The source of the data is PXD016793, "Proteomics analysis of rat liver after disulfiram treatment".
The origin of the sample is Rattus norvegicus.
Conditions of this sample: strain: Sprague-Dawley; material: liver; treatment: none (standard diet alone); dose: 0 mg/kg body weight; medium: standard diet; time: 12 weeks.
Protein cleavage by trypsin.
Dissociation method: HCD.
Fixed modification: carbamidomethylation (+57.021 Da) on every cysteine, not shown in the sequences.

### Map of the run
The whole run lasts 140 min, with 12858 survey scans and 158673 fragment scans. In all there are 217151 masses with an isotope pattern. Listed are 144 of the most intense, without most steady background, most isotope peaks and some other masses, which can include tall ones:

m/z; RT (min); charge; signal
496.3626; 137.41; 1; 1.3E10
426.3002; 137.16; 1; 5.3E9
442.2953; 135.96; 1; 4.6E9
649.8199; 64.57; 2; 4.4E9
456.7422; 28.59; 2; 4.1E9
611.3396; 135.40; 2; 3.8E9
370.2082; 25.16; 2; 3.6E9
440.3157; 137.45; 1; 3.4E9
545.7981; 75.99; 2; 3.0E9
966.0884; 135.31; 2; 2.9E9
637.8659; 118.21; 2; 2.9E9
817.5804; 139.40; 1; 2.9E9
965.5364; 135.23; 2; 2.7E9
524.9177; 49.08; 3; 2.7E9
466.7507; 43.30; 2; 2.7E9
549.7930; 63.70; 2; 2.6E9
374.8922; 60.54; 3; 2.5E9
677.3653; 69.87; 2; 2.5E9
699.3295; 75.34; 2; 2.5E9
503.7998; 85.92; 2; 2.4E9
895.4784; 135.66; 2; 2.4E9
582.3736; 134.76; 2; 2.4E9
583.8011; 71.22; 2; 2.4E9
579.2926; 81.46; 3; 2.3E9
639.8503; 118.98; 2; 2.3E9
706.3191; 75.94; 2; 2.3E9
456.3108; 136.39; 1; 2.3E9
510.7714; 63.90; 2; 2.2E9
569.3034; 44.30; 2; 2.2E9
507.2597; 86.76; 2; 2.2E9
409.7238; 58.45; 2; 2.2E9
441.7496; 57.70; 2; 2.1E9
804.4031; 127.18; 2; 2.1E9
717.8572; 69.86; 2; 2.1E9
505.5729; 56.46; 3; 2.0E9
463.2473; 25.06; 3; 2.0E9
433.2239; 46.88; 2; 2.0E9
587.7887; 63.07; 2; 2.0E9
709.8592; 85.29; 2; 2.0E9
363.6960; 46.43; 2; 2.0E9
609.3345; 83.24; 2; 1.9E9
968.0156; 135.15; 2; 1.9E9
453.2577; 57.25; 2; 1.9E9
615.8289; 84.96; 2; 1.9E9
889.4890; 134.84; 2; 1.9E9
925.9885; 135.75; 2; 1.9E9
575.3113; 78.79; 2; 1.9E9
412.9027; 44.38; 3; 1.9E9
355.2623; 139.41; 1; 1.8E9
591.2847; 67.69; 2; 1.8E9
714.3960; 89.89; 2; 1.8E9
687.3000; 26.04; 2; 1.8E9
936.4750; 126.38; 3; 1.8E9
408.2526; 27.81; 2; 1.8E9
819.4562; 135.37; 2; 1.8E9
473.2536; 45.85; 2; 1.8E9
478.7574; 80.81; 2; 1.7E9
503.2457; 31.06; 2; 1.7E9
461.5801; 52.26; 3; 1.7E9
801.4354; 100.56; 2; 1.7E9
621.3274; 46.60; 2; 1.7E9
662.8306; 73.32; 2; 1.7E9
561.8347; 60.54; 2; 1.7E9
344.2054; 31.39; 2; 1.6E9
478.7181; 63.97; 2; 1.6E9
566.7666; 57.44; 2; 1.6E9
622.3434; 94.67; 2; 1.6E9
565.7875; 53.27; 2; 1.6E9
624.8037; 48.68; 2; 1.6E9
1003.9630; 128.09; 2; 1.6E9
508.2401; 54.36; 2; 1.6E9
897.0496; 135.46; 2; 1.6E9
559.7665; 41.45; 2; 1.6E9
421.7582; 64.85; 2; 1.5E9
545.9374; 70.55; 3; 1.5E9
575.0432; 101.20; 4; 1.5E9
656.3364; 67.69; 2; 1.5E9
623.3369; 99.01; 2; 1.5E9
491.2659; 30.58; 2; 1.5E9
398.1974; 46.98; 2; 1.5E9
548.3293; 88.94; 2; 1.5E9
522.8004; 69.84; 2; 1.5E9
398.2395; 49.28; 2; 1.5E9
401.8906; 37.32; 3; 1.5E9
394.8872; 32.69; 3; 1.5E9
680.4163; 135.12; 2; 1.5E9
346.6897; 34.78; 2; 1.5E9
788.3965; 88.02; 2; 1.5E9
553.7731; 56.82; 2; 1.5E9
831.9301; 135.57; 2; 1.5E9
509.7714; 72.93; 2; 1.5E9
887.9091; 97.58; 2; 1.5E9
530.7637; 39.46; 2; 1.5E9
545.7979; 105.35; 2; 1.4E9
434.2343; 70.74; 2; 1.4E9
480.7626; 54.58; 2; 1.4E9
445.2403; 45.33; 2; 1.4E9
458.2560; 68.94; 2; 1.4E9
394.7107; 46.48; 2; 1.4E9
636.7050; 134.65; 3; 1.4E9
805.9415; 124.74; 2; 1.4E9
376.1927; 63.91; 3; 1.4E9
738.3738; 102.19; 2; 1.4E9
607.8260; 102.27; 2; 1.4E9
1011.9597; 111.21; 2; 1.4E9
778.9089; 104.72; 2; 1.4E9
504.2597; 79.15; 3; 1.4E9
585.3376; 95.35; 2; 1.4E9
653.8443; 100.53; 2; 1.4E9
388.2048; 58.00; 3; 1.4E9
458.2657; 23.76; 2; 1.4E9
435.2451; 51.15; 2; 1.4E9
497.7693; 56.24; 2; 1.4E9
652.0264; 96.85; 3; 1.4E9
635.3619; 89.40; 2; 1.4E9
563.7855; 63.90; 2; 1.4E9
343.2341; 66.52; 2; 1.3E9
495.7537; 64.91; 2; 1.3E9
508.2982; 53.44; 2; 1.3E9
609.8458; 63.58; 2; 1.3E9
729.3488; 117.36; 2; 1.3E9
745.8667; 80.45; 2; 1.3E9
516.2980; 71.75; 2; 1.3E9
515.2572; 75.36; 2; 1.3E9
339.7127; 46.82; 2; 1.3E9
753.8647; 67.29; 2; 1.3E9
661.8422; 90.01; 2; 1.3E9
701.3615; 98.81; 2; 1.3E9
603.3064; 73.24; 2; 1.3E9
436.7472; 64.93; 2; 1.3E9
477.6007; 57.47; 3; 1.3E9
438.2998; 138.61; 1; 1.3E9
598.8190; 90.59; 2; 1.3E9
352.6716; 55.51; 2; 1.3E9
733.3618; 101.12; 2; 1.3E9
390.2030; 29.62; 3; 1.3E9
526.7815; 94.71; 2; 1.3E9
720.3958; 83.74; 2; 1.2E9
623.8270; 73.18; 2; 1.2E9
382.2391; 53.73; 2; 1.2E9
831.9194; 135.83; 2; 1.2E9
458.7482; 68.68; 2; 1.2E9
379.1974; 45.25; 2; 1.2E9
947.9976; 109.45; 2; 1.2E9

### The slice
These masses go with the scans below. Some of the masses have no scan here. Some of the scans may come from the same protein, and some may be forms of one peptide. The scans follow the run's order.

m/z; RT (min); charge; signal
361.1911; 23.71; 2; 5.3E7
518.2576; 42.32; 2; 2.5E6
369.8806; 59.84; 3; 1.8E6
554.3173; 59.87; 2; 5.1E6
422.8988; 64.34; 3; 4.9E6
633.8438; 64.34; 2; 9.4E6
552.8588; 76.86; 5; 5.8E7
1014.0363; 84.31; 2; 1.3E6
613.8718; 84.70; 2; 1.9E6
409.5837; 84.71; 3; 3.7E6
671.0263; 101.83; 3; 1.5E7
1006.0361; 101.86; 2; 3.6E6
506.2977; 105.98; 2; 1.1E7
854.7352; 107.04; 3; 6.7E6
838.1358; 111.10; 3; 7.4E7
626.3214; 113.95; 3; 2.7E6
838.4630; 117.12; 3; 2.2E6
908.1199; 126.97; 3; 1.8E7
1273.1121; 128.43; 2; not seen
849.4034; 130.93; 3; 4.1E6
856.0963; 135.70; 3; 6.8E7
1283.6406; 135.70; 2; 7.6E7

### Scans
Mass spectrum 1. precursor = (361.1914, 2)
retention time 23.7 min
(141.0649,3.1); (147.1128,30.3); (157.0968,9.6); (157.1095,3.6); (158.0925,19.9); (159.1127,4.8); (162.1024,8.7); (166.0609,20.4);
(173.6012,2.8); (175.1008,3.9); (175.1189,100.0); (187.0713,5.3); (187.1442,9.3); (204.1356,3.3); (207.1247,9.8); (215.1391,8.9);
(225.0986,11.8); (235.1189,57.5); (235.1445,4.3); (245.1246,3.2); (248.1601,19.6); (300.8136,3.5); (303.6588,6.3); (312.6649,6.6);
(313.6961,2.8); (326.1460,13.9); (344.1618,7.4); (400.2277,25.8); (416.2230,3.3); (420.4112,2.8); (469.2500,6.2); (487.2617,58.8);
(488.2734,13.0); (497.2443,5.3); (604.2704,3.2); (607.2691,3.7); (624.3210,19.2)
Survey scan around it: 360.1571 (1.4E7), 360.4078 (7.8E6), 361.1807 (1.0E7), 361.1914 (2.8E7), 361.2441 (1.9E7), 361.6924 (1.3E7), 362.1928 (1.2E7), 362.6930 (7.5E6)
Call: none found

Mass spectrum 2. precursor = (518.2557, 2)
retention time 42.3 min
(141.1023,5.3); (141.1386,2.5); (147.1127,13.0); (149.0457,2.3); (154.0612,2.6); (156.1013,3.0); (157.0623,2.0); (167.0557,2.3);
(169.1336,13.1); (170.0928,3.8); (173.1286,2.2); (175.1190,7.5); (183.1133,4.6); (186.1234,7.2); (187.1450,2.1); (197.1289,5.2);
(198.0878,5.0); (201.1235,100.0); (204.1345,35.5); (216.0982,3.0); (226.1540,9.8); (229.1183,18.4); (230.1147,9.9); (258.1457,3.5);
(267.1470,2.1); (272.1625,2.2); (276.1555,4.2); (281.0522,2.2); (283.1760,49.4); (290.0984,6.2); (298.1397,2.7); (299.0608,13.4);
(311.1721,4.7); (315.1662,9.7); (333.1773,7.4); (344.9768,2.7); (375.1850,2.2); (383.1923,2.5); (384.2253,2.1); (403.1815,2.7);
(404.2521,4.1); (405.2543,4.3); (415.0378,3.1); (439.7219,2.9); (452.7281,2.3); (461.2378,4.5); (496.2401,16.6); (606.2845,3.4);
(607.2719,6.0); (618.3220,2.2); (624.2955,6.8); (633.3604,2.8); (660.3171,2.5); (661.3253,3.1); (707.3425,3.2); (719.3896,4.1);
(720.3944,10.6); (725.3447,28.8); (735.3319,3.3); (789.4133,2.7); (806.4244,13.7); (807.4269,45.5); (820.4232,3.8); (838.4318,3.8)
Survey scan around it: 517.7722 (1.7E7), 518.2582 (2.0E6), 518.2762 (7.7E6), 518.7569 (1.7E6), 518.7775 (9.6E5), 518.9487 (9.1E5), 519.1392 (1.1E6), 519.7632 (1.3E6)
Call: GGT(-18.01)LTQYEGK
Confidence: 0.85
Close rivals: nothing close
Annotation:
m/z 147.1127: y1
m/z 170.0928: a3
m/z 186.1234: y2-H2O
m/z 198.0878: b3
m/z 204.1345: y2
m/z 283.1760: a4
m/z 311.1721: b4
m/z 315.1662: y3-H2O
m/z 333.1773: y3
m/z 452.7281: y8-NH3++
m/z 461.2378: y8++
m/z 496.2401: y4
m/z 606.2845: y5-H2O
m/z 607.2719: y5-NH3
m/z 624.2955: y5
m/z 707.3425: y6-H2O
m/z 725.3447: y6
m/z 820.4232: y7-H2O
m/z 838.4318: y7

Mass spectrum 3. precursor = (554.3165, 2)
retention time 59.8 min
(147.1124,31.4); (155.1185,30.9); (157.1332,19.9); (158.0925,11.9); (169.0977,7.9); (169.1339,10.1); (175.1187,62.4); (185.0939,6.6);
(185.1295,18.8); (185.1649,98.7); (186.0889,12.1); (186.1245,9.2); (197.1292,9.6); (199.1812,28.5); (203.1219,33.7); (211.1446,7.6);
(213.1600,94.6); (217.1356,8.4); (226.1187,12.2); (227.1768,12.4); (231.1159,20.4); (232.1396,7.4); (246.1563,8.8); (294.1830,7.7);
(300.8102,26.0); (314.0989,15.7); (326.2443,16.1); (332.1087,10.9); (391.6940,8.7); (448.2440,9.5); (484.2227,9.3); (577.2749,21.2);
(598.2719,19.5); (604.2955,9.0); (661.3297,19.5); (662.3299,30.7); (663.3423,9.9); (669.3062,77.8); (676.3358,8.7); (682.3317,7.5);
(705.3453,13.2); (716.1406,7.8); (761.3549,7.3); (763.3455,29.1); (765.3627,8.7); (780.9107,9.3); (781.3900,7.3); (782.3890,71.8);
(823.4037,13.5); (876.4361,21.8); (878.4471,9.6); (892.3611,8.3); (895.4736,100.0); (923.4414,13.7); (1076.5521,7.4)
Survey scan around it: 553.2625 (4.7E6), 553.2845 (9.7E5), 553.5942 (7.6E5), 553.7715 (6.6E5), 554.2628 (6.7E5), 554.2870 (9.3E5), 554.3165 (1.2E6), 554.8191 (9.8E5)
Call: VIIIANHGDR
Confidence: 0.99
Close rivals: nothing close
Annotation:
m/z 157.1332: internal IA-CO
m/z 158.0925: y1-NH3
m/z 175.1187: y1
m/z 185.1295: internal IA
m/z 185.1649: a2
m/z 186.0889: internal AN
m/z 199.1812: internal II-CO
m/z 213.1600: b2
m/z 227.1768: internal II
m/z 326.2443: b3
m/z 391.6940: y7++
m/z 448.2440: y8++
m/z 484.2227: y4
m/z 598.2719: y5
m/z 669.3062: y6
m/z 765.3627: y7-NH3
m/z 782.3890: y7
m/z 878.4471: y8-NH3
m/z 895.4736: y8

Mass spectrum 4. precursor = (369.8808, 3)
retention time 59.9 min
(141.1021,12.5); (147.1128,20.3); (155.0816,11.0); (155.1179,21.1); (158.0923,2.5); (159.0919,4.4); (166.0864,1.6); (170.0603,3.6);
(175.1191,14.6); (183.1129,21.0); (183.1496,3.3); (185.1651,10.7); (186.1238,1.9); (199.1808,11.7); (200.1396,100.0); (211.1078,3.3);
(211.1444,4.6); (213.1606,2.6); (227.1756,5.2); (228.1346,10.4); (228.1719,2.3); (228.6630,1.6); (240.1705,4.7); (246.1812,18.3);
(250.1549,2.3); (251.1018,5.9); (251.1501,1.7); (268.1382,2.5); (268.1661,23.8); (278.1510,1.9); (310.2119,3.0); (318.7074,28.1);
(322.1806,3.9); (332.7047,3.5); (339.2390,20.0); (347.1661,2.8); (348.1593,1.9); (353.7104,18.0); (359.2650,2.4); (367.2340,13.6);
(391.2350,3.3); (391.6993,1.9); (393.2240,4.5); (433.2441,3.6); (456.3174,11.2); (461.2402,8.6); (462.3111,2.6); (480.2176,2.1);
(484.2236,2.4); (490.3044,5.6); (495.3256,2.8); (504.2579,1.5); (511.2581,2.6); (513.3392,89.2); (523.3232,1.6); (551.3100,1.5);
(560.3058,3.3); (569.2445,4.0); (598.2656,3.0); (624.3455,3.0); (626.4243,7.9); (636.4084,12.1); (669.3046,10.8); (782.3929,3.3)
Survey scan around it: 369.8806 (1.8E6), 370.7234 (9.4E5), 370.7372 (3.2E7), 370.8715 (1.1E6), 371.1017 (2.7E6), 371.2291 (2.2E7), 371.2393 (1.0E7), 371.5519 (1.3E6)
Same neutral mass as scan 3, in a different charge state and at about the same time. The peaks in common include that scan's b2, y1, y4, y5, y6, y7 and y7++.
Call: VIIIANHGDR
Confidence: 0.90
Close rivals: nothing close
Annotation:
m/z 158.0923: y1-NH3
m/z 175.1191: y1
m/z 185.1651: a2
m/z 213.1606: b2
m/z 347.1661: y3
m/z 391.6993: y7++
m/z 484.2236: y4
m/z 598.2656: y5
m/z 669.3046: y6
m/z 782.3929: y7

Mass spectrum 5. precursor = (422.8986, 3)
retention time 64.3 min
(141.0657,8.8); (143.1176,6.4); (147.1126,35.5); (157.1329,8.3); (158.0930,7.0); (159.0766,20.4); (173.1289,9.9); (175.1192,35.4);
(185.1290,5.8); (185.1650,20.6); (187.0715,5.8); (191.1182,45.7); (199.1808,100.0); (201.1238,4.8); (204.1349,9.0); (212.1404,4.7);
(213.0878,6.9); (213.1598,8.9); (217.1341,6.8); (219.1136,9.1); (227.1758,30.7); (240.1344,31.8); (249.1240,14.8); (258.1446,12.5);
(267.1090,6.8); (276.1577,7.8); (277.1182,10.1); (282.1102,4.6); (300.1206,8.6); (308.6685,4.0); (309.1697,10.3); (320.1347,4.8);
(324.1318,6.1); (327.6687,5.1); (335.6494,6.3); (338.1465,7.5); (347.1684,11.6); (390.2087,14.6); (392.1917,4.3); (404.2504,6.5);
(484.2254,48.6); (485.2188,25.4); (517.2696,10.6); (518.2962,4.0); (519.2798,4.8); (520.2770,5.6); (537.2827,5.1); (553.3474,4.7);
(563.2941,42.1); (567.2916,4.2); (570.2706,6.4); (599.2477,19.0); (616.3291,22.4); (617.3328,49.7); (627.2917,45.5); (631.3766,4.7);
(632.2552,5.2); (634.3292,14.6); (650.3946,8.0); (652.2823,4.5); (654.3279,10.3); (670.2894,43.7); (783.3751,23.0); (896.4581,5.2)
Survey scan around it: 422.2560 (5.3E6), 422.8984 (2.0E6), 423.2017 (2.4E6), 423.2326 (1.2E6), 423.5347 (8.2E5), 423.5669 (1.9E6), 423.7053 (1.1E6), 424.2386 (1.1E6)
Relative to scan 4, this peptide measures about 159.05 Da heavier. Shared peaks include scan 4's y1, y3 and y4.
Call: GTVIIIAN(+0.98)HGDR
Confidence: 0.99
Close rivals: nothing close
Annotation:
m/z 141.0657: b2-H2O
m/z 158.0930: y1-NH3
m/z 159.0766: b2
m/z 175.1192: y1
m/z 240.1344: b3-H2O
m/z 258.1446: b3
m/z 324.1318: internal AN(+0.98)H
m/z 335.6494: y6++
m/z 347.1684: y3
m/z 392.1917: y7++
m/z 484.2254: y4
m/z 599.2477: y5
m/z 652.2823: y6-H2O
m/z 670.2894: y6
m/z 783.3751: y7
m/z 896.4581: y8

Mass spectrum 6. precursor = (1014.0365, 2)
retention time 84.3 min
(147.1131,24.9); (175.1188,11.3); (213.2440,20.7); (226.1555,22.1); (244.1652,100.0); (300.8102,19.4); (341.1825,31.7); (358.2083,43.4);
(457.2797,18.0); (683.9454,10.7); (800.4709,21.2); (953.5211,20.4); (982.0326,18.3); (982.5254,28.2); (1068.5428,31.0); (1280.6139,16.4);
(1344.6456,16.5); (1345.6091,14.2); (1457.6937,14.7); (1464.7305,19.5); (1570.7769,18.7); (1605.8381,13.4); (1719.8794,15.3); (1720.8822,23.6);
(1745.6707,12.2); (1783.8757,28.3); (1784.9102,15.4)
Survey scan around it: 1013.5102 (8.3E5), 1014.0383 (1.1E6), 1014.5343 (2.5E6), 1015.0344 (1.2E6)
Call: RLQEQNAIDM(+15.99)EIIVNPK
Confidence: 0.99
Close rivals: nothing close
Annotation:
m/z 147.1131: y1
m/z 226.1555: y2-H2O
m/z 244.1652: y2
m/z 341.1825: y3-NH3
m/z 358.2083: y3
m/z 457.2797: y4
m/z 953.5211: b8
m/z 982.0326: prec-CH4SO++
m/z 1068.5428: b9
m/z 1280.6139: b11-CH4SO
m/z 1344.6456: b11
m/z 1457.6937: b12
m/z 1570.7769: b13
m/z 1783.8757: b15

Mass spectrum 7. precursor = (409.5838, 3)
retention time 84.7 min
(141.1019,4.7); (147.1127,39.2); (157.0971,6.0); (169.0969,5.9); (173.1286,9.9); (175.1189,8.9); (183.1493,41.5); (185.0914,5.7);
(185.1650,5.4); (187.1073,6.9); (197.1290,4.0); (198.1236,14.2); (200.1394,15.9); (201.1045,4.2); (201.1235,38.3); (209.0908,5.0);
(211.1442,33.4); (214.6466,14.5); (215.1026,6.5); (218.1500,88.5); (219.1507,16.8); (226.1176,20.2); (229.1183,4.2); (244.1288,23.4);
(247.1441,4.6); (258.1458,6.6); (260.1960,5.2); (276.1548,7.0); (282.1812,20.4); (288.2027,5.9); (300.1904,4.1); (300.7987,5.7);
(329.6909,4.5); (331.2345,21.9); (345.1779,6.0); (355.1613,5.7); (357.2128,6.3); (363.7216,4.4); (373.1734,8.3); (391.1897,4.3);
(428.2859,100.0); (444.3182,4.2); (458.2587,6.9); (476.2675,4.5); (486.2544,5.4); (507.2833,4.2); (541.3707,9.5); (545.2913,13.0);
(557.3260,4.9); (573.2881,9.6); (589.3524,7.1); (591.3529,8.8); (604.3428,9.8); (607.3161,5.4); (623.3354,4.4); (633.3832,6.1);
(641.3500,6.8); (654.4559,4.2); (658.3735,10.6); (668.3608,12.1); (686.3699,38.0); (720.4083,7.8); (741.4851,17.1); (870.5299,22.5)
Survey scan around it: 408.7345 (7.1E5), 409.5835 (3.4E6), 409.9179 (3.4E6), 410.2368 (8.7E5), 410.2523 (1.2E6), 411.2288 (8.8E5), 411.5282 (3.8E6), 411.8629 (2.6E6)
Call: IN(+0.98)KESLLPIAK
Confidence: 0.98
Close rivals: nothing close
Annotation:
m/z 147.1127: y1
m/z 183.1493: internal LP-CO
m/z 200.1394: y2-H2O
m/z 201.1235: a2
m/z 211.1442: internal LP
m/z 214.6466: y4++
m/z 218.1500: y2
m/z 219.1507: y2 13C
m/z 229.1183: b2
m/z 244.1288: internal N(+0.98)K
m/z 258.1458: internal KE
m/z 282.1812: internal PIA
m/z 331.2345: y3
m/z 345.1779: internal KES
m/z 355.1613: internal N(+0.98)KE-H2O
m/z 357.2128: b3
m/z 373.1734: internal N(+0.98)KE
m/z 428.2859: y4
m/z 458.2587: a4
m/z 486.2544: b4
m/z 541.3707: y5
m/z 545.2913: a5
m/z 557.3260: y10++
m/z 573.2881: b5
m/z 654.4559: y6
m/z 658.3735: a6
m/z 668.3608: b6-H2O
m/z 686.3699: b6
m/z 741.4851: y7
m/z 870.5299: y8

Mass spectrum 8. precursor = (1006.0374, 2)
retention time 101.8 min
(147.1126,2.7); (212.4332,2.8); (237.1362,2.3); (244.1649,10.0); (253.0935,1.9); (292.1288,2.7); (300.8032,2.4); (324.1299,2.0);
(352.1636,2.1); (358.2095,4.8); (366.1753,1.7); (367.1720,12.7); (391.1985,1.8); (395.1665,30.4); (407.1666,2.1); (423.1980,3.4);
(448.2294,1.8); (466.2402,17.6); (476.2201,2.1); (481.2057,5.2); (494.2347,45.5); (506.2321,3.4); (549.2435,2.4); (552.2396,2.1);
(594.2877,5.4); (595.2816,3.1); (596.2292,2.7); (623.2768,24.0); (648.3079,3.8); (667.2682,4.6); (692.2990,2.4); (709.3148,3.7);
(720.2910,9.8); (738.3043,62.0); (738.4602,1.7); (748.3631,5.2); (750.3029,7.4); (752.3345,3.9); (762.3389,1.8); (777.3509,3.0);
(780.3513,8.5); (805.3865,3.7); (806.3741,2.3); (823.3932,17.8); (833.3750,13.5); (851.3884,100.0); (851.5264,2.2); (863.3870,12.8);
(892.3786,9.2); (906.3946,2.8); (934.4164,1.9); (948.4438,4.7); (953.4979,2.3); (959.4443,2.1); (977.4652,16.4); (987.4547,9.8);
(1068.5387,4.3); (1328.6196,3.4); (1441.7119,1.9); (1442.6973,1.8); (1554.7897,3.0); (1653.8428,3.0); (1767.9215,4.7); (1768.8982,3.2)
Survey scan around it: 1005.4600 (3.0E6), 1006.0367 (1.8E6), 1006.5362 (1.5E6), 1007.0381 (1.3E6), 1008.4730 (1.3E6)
Against scan 6, the neutral mass is about 16.00 Da lighter. Shared peaks include that scan's b9, y1, y2 and y3. Moved by the same mass: that scan's b11 to 1328.6196, b12 to 1441.7119, b13 to 1554.7897.
Call: RLQEQNAIDMEIIVNPK
Confidence: 0.90
Close rivals: nothing close
Annotation:
m/z 147.1126: y1
m/z 244.1649: y2
m/z 358.2095: y3
m/z 823.3932: b7-NH3
m/z 953.4979: b8
m/z 1068.5387: b9
m/z 1328.6196: b11
m/z 1441.7119: b12
m/z 1554.7897: b13
m/z 1653.8428: b14
m/z 1767.9215: b15

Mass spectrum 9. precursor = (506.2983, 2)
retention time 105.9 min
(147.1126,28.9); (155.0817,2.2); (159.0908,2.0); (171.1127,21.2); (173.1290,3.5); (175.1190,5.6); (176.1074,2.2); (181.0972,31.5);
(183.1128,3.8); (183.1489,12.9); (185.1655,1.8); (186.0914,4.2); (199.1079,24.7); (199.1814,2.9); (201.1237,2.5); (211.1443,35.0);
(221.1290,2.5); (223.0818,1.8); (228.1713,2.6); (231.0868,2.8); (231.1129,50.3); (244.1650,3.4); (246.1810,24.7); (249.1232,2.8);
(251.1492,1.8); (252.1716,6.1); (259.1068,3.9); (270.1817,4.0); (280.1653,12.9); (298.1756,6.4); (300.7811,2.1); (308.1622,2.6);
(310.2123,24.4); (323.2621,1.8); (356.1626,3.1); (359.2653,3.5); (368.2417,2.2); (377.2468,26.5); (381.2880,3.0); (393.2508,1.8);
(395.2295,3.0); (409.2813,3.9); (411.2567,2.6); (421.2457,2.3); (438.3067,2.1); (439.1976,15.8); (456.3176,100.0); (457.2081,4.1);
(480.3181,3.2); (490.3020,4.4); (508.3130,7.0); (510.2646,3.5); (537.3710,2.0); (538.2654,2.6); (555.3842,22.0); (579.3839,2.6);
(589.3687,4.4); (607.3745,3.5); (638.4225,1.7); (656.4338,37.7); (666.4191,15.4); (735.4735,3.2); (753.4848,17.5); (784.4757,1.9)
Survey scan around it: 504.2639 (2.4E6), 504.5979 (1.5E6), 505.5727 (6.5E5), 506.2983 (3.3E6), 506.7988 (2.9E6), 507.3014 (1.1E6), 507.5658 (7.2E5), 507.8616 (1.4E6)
Call: (-18.01)-EFPTVPLVK
Confidence: 0.75
Close rivals: nothing close
Annotation:
m/z 147.1126: y1
m/z 171.1127: internal PT-CO
m/z 173.1290: internal TV-CO
m/z 181.0972: internal PT-H2O
m/z 183.1128: internal TV-H2O
m/z 183.1489: internal PL-CO
m/z 199.1079: internal PT
m/z 201.1237: internal TV
m/z 211.1443: internal PL
m/z 228.1713: y2-H2O
m/z 231.1129: a2
m/z 246.1810: y2
m/z 259.1068: b2
m/z 280.1653: internal PTV-H2O
m/z 298.1756: internal PTV
m/z 310.2123: internal VPL
m/z 356.1626: b3
m/z 359.2653: y3
m/z 368.2417: y7-H2O++
m/z 377.2468: y7++
m/z 395.2295: internal PTVP
m/z 409.2813: internal VPLV
m/z 411.2567: internal TVPL
m/z 438.3067: y4-H2O
m/z 439.1976: b4-H2O
m/z 456.3176: y4
m/z 457.2081: b4
m/z 508.3130: internal PTVPL
m/z 538.2654: b5-H2O
m/z 555.3842: y5
m/z 638.4225: y6-H2O
m/z 656.4338: y6
m/z 735.4735: y7-H2O
m/z 753.4848: y7

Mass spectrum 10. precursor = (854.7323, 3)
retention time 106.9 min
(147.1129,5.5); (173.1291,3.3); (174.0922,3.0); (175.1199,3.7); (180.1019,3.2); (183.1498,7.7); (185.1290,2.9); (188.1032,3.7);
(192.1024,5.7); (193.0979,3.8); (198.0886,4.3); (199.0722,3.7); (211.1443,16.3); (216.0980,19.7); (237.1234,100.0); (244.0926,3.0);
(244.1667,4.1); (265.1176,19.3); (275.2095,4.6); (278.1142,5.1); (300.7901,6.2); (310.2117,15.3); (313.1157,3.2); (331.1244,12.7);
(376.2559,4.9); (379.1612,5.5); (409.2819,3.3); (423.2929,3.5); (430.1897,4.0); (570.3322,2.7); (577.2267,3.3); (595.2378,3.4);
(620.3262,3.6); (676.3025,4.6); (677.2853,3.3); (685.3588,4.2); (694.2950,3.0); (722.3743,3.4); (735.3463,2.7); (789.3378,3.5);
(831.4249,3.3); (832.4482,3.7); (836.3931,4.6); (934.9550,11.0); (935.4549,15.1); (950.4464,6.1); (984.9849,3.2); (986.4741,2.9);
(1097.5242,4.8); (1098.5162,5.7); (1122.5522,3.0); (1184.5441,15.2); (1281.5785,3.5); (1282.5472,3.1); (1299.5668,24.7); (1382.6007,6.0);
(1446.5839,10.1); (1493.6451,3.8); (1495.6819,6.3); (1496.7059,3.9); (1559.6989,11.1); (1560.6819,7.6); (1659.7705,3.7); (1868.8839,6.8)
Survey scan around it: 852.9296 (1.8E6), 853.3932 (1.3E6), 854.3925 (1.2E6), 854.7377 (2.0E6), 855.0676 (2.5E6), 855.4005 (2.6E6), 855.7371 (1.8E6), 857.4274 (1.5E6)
Call: TYNTDVPLVLM(+15.99)N(+0.98)SFNTDEDTKK
Confidence: 0.99
Close rivals: nothing close
Annotation:
m/z 147.1129: y1
m/z 183.1498: internal PL-CO
m/z 188.1032: internal NT-CO
m/z 198.0886: internal NT-H2O
m/z 211.1443: internal PL
m/z 216.0980: internal NT
m/z 237.1234: a2
m/z 265.1176: b2
m/z 275.2095: y2
m/z 278.1142: internal YN
m/z 310.2117: internal VPL
m/z 313.1157: internal NTD-H2O
m/z 331.1244: internal NTD
m/z 376.2559: y3
m/z 379.1612: b3
m/z 409.2819: internal VPLV
m/z 570.3322: internal PLVLM(+15.99)
m/z 577.2267: b5-H2O
m/z 595.2378: b5
m/z 620.3262: y5
m/z 676.3025: b6-H2O
m/z 677.2853: b6-NH3
m/z 685.3588: internal PLVLM(+15.99)N(+0.98)
m/z 694.2950: b6
m/z 735.3463: y6
m/z 836.3931: y7
m/z 934.9550: y16++
m/z 935.4549: y16++ 13C
m/z 950.4464: y8
m/z 986.4741: b9-NH3
m/z 1097.5242: y9
m/z 1184.5441: y10
m/z 1281.5785: y11-H2O
m/z 1282.5472: y11-NH3
m/z 1299.5668: y11
m/z 1382.6007: y12-CH4SO
m/z 1446.5839: y12
m/z 1559.6989: y13
m/z 1868.8839: y16

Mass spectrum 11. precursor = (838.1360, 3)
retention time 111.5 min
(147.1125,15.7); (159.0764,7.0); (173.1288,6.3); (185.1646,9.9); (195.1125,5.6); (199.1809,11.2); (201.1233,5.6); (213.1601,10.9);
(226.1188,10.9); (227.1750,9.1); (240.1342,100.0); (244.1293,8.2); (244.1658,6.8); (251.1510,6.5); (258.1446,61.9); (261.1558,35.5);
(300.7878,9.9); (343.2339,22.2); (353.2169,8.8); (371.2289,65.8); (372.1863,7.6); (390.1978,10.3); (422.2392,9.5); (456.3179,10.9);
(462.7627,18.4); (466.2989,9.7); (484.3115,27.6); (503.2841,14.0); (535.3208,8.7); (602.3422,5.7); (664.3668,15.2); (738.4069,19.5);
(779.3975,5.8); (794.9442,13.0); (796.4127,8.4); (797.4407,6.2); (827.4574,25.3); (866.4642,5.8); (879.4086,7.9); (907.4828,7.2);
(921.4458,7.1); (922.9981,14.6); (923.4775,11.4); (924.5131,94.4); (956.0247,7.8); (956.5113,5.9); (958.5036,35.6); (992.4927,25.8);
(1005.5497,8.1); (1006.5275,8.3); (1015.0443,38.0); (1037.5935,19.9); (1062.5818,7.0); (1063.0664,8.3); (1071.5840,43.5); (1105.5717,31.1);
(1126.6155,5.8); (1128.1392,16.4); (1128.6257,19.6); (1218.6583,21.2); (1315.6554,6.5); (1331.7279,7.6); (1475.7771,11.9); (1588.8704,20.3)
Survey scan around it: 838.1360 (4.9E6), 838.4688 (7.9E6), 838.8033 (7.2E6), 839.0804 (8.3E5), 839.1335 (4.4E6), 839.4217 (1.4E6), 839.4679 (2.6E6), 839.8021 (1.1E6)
Compared with scan 5, the neutral mass is about 1245.71 Da heavier. Recurring here: that scan's b2 and b3. Moved by the same mass, divided by the ion's charge: that scan's y6++ to 958.5036 (y18++ here), y7++ to 1015.0443 (y19++ here).
Call: GTVIIIANHGDRIDIPPGAVLENK
Confidence: 0.99
Close rivals: nothing close
Annotation:
m/z 147.1125: y1
m/z 159.0764: b2
m/z 173.1288: internal TV-CO
m/z 185.1646: internal VI-CO
m/z 195.1125: internal PP
m/z 199.1809: internal II-CO
m/z 201.1233: internal TV
m/z 213.1601: internal VI
m/z 226.1188: internal PGA
m/z 227.1750: internal II
m/z 240.1342: b3-H2O
m/z 244.1293: y2-NH3
m/z 258.1446: b3
m/z 261.1558: y2
m/z 343.2339: a4
m/z 353.2169: b4-H2O
m/z 371.2289: b4
m/z 372.1863: y3-H2O
m/z 390.1978: y3
m/z 422.2392: internal PPGAV
m/z 456.3179: a5
m/z 462.7627: y9++
m/z 466.2989: b5-H2O
m/z 484.3115: b5
m/z 503.2841: y4
m/z 535.3208: internal PPGAVL
m/z 602.3422: y5
m/z 738.4069: b14++
m/z 794.9442: b15++
m/z 797.4407: y15++
m/z 827.4574: y8
m/z 907.4828: y9-NH3
m/z 922.9981: y17++
m/z 924.5131: y9
m/z 956.0247: b19++
m/z 958.5036: y18++
m/z 1005.5497: b20++
m/z 1006.5275: y19-NH3++
m/z 1015.0443: y19++
m/z 1037.5935: y10
m/z 1062.5818: y20-H2O++
m/z 1063.0664: y20-NH3++
m/z 1071.5840: y20++
m/z 1126.6155: b22++
m/z 1128.1392: y21++
m/z 1475.7771: b14
m/z 1588.8704: b15

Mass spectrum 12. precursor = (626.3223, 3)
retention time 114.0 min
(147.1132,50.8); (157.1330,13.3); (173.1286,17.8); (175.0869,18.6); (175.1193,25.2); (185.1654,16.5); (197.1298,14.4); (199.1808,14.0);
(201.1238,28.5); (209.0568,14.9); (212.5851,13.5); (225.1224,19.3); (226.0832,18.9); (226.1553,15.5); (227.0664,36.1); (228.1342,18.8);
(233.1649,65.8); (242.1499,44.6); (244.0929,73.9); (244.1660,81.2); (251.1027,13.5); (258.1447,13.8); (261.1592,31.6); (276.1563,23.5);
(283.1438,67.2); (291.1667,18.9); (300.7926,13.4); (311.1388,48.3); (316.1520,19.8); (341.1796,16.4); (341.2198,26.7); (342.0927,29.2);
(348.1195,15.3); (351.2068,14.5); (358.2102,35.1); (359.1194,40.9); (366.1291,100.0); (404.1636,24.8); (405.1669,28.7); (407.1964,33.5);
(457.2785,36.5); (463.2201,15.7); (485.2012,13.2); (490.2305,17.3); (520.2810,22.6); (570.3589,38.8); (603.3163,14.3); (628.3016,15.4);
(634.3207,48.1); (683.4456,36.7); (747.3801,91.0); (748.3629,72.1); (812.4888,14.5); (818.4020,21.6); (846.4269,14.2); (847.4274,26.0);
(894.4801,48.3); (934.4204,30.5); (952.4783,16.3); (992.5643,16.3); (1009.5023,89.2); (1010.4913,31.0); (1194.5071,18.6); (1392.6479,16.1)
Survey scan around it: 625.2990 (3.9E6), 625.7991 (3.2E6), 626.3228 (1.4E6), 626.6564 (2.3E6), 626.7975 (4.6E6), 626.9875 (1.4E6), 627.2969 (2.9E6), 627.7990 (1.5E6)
Against scan 8, this peptide measures about 134.12 Da lighter. Shared peaks include that scan's y1, y2 and y3. Moved by the same mass: that scan's b9 to 934.4204 (b8 here), b11 to 1194.5071 (b10 here).
Call: LQEQNAIDMEIIVNPK with a sodium ion in place of a proton (+21.982 Da) (unlocalised)
Confidence: 0.90
Close rivals: nothing close
Annotation:
m/z 147.1132: y1
m/z 225.1224: b2-NH3
m/z 226.1553: y2-H2O
m/z 242.1499: b2
m/z 244.1660: y2
m/z 341.1796: y3-NH3
m/z 358.2102: y3
m/z 457.2785: y4
m/z 570.3589: y5
m/z 683.4456: y6
m/z 812.4888: y7
m/z 818.4020: y14++
m/z 934.4204: b8
m/z 1194.5071: b10

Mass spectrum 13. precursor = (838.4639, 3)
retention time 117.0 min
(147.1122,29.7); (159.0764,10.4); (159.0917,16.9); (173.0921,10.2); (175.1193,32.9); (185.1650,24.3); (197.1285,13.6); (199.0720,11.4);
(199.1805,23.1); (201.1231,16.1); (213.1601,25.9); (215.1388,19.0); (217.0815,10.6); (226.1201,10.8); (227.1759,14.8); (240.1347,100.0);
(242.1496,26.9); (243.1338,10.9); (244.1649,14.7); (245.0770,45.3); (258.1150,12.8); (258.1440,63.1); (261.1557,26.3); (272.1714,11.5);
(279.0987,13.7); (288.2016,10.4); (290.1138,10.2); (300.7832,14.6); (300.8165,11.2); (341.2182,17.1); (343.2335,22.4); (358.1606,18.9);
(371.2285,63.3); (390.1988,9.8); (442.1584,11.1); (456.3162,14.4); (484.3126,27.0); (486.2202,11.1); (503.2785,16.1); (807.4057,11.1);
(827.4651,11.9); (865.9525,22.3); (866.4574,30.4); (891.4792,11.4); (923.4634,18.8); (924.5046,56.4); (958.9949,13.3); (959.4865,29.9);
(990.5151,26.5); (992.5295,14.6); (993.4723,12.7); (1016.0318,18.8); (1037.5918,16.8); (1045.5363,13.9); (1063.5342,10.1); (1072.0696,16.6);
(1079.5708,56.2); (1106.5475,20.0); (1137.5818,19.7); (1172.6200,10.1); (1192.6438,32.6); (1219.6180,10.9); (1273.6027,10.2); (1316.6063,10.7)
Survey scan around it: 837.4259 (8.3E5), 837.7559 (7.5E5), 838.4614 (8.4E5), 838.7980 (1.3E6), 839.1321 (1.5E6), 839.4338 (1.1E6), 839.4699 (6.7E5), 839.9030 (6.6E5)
Against scan 11, the neutral mass is about 0.98 Da heavier. Shared peaks include that scan's b5, y1, y2, y3, y4, y8, y9 and y10. Moved by the same mass, divided by the ion's charge: that scan's y18++ to 958.9949, y20++ to 1072.0696.
Call: GTVIIIAN(+0.98)HGDRIDIPPGAVLENK
Confidence: 0.85
Close rivals: nothing close
Annotation:
m/z 147.1122: y1
m/z 159.0764: b2
m/z 226.1201: internal PGA
m/z 240.1347: b3-H2O
m/z 258.1440: b3
m/z 261.1557: y2
m/z 341.2182: internal GAVL
m/z 343.2335: a4
m/z 371.2285: b4
m/z 390.1988: y3
m/z 456.3162: a5
m/z 484.3126: b5
m/z 503.2785: y4
m/z 827.4651: y8
m/z 865.9525: y16++
m/z 866.4574: y16++ 13C
m/z 923.4634: y17++
m/z 924.5046: y9
m/z 958.9949: y18++
m/z 1037.5918: y10
m/z 1072.0696: y20++

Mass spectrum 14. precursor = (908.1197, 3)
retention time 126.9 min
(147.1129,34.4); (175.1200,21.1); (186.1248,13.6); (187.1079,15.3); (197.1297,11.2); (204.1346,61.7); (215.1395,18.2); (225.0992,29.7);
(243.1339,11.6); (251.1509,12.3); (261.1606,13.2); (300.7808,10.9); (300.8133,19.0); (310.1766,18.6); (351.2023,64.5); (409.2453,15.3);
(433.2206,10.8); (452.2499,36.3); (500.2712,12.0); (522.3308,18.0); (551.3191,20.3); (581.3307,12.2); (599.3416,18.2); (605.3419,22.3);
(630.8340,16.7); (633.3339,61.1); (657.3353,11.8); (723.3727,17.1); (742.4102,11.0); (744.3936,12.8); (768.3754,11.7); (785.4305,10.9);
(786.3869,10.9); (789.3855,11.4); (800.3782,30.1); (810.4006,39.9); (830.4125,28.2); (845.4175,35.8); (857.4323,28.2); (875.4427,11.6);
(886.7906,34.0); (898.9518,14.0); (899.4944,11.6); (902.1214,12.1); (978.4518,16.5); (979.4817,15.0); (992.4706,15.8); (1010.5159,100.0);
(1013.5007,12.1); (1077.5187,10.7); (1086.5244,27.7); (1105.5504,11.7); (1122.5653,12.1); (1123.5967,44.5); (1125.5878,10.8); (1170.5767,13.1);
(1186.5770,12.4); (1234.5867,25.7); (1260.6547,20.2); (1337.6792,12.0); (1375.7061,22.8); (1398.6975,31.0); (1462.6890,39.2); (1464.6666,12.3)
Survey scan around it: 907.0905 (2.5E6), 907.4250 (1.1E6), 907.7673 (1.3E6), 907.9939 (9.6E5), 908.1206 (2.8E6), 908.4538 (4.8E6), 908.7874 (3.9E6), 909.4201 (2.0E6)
Call: RFESIPDM(+15.99)LELDHLTVSGDVTFGK
Confidence: 0.99
Close rivals: nothing close
Annotation:
m/z 147.1129: y1
m/z 186.1248: y2-H2O
m/z 187.1079: y2-NH3
m/z 197.1297: internal LT-H2O
m/z 204.1346: y2
m/z 215.1395: internal LT
m/z 243.1339: internal LE
m/z 251.1509: internal HL
m/z 351.2023: y3
m/z 433.2206: b3
m/z 452.2499: y4
m/z 551.3191: y5
m/z 605.3419: a5
m/z 630.8340: y12++
m/z 633.3339: b5
m/z 723.3727: y7
m/z 800.3782: b13++
m/z 810.4006: y8
m/z 845.4175: b7
m/z 857.4323: y16-NH3++
m/z 886.7906: prec-CH4SO+++
m/z 902.1214: prec-H2O+++
m/z 1010.5159: y10
m/z 1077.5187: b19-H2O++
m/z 1086.5244: b19++
m/z 1123.5967: y11
m/z 1170.5767: b10-CH4SO
m/z 1186.5770: b21++
m/z 1234.5867: b10
m/z 1260.6547: y12
m/z 1398.6975: b12-CH4SO
m/z 1462.6890: b12

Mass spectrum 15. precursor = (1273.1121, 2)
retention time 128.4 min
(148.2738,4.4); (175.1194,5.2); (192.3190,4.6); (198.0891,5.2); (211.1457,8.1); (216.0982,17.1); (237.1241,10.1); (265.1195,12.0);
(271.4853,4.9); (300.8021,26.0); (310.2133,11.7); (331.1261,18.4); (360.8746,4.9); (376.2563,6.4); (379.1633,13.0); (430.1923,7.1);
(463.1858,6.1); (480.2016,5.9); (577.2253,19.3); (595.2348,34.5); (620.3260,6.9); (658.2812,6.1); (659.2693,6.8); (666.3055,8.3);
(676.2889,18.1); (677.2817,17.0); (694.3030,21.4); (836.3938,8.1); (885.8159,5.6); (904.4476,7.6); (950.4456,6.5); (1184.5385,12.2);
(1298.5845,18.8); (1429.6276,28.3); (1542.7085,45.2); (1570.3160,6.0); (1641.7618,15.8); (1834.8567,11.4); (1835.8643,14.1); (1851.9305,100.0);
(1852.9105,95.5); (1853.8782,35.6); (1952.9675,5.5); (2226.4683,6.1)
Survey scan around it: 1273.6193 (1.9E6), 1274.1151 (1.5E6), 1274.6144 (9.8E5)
Relative to scan 10, this peptide measures about 16.97 Da lighter. Shared peaks include scan 10's b3, b5, b6, y3, y5, y7, y8 and y10. Shifted by that mass: that scan's y12 to 1429.6276, y13 to 1542.7085, y16 to 1851.9305.
Call: TYNTDVPLVLMNSFNTDEDTKK
Confidence: 0.99
Close rivals: nothing close
Annotation:
m/z 198.0891: internal NT-H2O
m/z 211.1457: internal PL
m/z 216.0982: internal NT
m/z 237.1241: a2
m/z 265.1195: b2
m/z 310.2133: internal VPL
m/z 331.1261: internal NTD
m/z 376.2563: y3
m/z 379.1633: b3
m/z 430.1923: internal NTDV
m/z 463.1858: b4-NH3
m/z 480.2016: b4
m/z 577.2253: b5-H2O
m/z 595.2348: b5
m/z 620.3260: y5
m/z 666.3055: a6
m/z 676.2889: b6-H2O
m/z 677.2817: b6-NH3
m/z 694.3030: b6
m/z 836.3938: y7
m/z 904.4476: b8
m/z 950.4456: y8
m/z 1184.5385: y10
m/z 1298.5845: y11
m/z 1429.6276: y12
m/z 1542.7085: y13
m/z 1641.7618: y14
m/z 1834.8567: y16-NH3
m/z 1835.8643: y16-NH3 13C
m/z 1851.9305: y16

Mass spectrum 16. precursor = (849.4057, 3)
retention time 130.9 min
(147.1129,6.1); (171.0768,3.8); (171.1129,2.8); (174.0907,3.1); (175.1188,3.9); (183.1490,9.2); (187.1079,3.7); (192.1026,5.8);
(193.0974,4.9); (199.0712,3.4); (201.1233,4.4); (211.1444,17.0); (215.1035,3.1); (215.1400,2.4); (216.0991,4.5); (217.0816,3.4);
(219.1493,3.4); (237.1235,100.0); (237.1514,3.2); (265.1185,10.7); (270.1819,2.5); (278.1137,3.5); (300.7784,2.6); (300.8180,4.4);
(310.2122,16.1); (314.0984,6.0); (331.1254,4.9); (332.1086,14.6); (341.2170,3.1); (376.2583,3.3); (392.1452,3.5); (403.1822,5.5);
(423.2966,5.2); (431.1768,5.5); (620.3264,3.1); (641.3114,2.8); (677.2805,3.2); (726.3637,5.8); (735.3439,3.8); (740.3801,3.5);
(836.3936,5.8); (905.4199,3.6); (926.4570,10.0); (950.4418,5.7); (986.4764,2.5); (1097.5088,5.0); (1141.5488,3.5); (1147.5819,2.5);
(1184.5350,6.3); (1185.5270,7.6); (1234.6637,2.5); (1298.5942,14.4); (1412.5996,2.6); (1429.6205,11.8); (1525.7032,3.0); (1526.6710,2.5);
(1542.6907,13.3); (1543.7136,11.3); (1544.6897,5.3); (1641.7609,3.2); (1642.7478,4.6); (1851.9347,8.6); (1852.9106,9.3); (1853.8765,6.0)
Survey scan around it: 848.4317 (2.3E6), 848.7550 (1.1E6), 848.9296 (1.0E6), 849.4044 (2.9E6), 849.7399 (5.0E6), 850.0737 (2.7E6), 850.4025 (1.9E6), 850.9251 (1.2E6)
Relative to scan 15, the neutral mass is about 0.99 Da heavier. Recurring here: that scan's y7, y8, y10, y11, y12, y13, y14 and y16. Moved by the same mass: scan 15's b8 to 905.4199.
Call: TYN(+0.98)TDVPLVLMNSFNTDEDTKK
Confidence: 0.95
Close rivals: nothing close
Annotation:
m/z 147.1129: y1
m/z 183.1490: internal PL-CO
m/z 187.1079: internal DV-CO
m/z 199.0712: internal N(+0.98)T-H2O
m/z 211.1444: internal PL
m/z 215.1035: internal DV
m/z 216.0991: internal NT
m/z 217.0816: internal N(+0.98)T
m/z 237.1235: a2
m/z 265.1185: b2
m/z 310.2122: internal VPL
m/z 314.0984: internal N(+0.98)TD-H2O
m/z 331.1254: internal NTD
m/z 332.1086: internal N(+0.98)TD
m/z 376.2583: y3
m/z 423.2966: internal PLVL
m/z 431.1768: internal N(+0.98)TDV
m/z 620.3264: y5
m/z 677.2805: b6-H2O
m/z 735.3439: y6
m/z 836.3936: y7
m/z 905.4199: b8
m/z 926.4570: y16++
m/z 950.4418: y8
m/z 986.4764: b9-H2O
m/z 1097.5088: y9
m/z 1141.5488: y20++
m/z 1184.5350: y10
m/z 1298.5942: y11
m/z 1412.5996: y12-NH3
m/z 1429.6205: y12
m/z 1525.7032: y13-NH3
m/z 1542.6907: y13
m/z 1641.7609: y14
m/z 1851.9347: y16

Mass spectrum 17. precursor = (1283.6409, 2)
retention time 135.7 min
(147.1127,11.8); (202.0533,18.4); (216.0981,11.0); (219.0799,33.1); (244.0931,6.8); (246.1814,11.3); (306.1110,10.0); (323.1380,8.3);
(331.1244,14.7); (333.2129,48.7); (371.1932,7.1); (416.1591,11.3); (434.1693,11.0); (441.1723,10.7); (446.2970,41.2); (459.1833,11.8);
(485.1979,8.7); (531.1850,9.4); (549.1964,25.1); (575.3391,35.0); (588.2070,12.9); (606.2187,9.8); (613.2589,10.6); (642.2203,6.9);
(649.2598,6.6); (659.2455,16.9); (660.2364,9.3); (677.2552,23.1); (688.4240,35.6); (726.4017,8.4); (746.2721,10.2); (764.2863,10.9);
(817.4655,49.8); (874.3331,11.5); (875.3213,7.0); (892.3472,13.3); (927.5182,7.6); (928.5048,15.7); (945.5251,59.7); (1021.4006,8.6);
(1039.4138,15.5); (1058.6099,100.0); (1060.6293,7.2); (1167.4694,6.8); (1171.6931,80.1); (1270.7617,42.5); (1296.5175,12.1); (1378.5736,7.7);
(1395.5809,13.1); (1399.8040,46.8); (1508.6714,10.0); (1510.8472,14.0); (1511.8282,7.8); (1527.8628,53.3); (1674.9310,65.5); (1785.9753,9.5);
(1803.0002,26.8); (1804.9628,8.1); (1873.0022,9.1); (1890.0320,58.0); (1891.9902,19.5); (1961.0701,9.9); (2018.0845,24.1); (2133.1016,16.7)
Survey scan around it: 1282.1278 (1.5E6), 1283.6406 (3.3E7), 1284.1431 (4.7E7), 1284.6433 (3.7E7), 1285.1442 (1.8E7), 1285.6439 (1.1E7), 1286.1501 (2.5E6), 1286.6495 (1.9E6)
Call: AM(+15.99)SQDGASQFQEVILQELELSVK
Confidence: 0.99
Close rivals: nothing close
Annotation:
m/z 147.1127: y1
m/z 216.0981: internal SQ
m/z 219.0799: b2
m/z 244.0931: internal QD
m/z 246.1814: y2
m/z 306.1110: b3
m/z 331.1244: internal SQD
m/z 333.2129: y3
m/z 371.1932: internal LQE
m/z 416.1591: b4-H2O
m/z 434.1693: b4
m/z 446.2970: y4
m/z 485.1979: b5-CH4SO
m/z 531.1850: b5-H2O
m/z 549.1964: b5
m/z 575.3391: y5
m/z 588.2070: b6-H2O
m/z 606.2187: b6
m/z 613.2589: b7-CH4SO
m/z 649.2598: a7
m/z 659.2455: b7-H2O
m/z 677.2552: b7
m/z 688.4240: y6
m/z 746.2721: b8-H2O
m/z 764.2863: b8
m/z 817.4655: y7
m/z 874.3331: b9-H2O
m/z 875.3213: b9-NH3
m/z 892.3472: b9
m/z 927.5182: y8-H2O
m/z 928.5048: y8-NH3
m/z 945.5251: y8
m/z 1021.4006: b10-H2O
m/z 1039.4138: b10
m/z 1058.6099: y9
m/z 1167.4694: b11
m/z 1171.6931: y10
m/z 1270.7617: y11
m/z 1296.5175: b12
m/z 1395.5809: b13
m/z 1399.8040: y12
m/z 1508.6714: b14
m/z 1510.8472: y13-NH3
m/z 1527.8628: y13
m/z 1674.9310: y14
m/z 1785.9753: y15-NH3
m/z 1803.0002: y15
m/z 1873.0022: y16-NH3
m/z 1890.0320: y16
m/z 1961.0701: y17
m/z 2018.0845: y18
m/z 2133.1016: y19

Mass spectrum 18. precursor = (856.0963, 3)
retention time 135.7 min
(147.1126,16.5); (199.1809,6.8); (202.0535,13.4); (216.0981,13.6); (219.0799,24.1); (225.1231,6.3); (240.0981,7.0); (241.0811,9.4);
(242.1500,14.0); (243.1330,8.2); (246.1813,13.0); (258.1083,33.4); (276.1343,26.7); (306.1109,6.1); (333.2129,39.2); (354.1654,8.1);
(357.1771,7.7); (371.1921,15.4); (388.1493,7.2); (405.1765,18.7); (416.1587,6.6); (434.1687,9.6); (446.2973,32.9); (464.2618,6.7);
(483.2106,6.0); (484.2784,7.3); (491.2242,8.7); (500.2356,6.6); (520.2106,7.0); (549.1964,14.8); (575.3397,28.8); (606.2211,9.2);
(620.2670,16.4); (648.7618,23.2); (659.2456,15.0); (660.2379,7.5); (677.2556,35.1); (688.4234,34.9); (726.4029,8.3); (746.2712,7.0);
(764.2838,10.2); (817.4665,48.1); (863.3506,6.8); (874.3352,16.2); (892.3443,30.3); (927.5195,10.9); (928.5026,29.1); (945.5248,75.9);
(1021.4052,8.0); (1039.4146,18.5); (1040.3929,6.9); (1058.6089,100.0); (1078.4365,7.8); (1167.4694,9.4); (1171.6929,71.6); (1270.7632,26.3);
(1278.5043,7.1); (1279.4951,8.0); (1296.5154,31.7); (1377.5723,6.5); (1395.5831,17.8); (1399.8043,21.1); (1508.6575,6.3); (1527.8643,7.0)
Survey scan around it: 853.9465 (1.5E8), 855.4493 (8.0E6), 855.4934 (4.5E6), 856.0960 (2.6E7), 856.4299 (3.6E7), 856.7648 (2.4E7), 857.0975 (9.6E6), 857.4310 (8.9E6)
Same neutral mass as scan 17, at another charge and at about the same time. The peaks in common include that scan's y6, y7, y8, y9, y10, y11, y12 and y13.
Call: AM(+15.99)SQDGASQFQEVILQELELSVK
Confidence: 0.99
Close rivals: nothing close
Annotation:
m/z 147.1126: y1
m/z 216.0981: internal SQ
m/z 219.0799: b2
m/z 225.1231: internal EL-H2O
m/z 240.0981: internal QE-H2O
m/z 242.1500: internal LQ
m/z 243.1330: internal EL
m/z 246.1813: y2
m/z 258.1083: internal QE
m/z 276.1343: internal QF
m/z 306.1109: b3
m/z 333.2129: y3
m/z 357.1771: internal QEV
m/z 371.1921: internal LQE
m/z 388.1493: internal SQDG
m/z 405.1765: internal FQE
m/z 416.1587: b4-H2O
m/z 434.1687: b4
m/z 446.2973: y4
m/z 464.2618: y8-H2O++
m/z 484.2784: internal ILQE
m/z 491.2242: internal SQFQ
m/z 500.2356: internal QELE
m/z 549.1964: b5
m/z 575.3397: y5
m/z 606.2211: b6
m/z 659.2456: b7-H2O
m/z 677.2556: b7
m/z 688.4234: y6
m/z 746.2712: b8-H2O
m/z 764.2838: b8
m/z 817.4665: y7
m/z 874.3352: b9-H2O
m/z 892.3443: b9
m/z 927.5195: y8-H2O
m/z 928.5026: y8-NH3
m/z 945.5248: y8
m/z 1021.4052: b10-H2O
m/z 1039.4146: b10
m/z 1058.6089: y9
m/z 1167.4694: b11
m/z 1171.6929: y10
m/z 1270.7632: y11
m/z 1278.5043: b12-H2O
m/z 1279.4951: b12-NH3
m/z 1296.5154: b12
m/z 1377.5723: b13-H2O
m/z 1395.5831: b13
m/z 1399.8043: y12
m/z 1508.6575: b14
m/z 1527.8643: y13

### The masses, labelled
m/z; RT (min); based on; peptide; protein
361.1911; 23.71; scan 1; not assigned; -
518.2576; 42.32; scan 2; GGT(-18.01)LTQYEGK; Ugp2
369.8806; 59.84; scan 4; VIIIANHGDR; Ugp2
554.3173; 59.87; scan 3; VIIIANHGDR; Ugp2
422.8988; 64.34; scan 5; GTVIIIAN(+0.98)HGDR; Ugp2
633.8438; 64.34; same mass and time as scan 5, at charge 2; GTVIIIAN(+0.98)HGDR; Ugp2
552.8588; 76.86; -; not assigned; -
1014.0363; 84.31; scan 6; RLQEQNAIDM(+15.99)EIIVNPK; Ugp2
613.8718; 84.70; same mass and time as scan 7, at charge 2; IN(+0.98)KESLLPIAK; Ugp2
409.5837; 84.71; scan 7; IN(+0.98)KESLLPIAK; Ugp2
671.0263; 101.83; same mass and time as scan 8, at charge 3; RLQEQNAIDMEIIVNPK; Ugp2
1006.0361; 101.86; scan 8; RLQEQNAIDMEIIVNPK; Ugp2
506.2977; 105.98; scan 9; (-18.01)-EFPTVPLVK (uncertain); Ugp2, if the peptide is right
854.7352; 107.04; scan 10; TYNTDVPLVLM(+15.99)N(+0.98)SFNTDEDTKK; Ugp2
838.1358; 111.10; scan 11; GTVIIIANHGDRIDIPPGAVLENK; Ugp2
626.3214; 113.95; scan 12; LQEQNAIDMEIIVNPK and a sodium ion in place of a proton (+21.982 Da), position not fixed by the fragments; Ugp2
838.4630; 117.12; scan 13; GTVIIIAN(+0.98)HGDRIDIPPGAVLENK; Ugp2
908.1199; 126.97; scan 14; RFESIPDM(+15.99)LELDHLTVSGDVTFGK; Ugp2
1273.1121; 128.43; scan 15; TYNTDVPLVLMNSFNTDEDTKK; Ugp2
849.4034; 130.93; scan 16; TYN(+0.98)TDVPLVLMNSFNTDEDTKK; Ugp2
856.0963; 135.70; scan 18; AM(+15.99)SQDGASQFQEVILQELELSVK; Ugp2
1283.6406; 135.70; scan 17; AM(+15.99)SQDGASQFQEVILQELELSVK; Ugp2

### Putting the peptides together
- Scans 2, 3, 4, 5, 6, 7, 8, 10, 11, 12, 13, 14, 15, 16, 17 and 18: 10 peptides of UTP--glucose-1-phosphate uridylyltransferase (Ugp2, A0A9K3Y8H8). These scans cover residues 11-33, 152-173, 196-206, 292-301, 341-357, 445-468 and 474-497 of its 508 residues. Scan 9 may belong here too.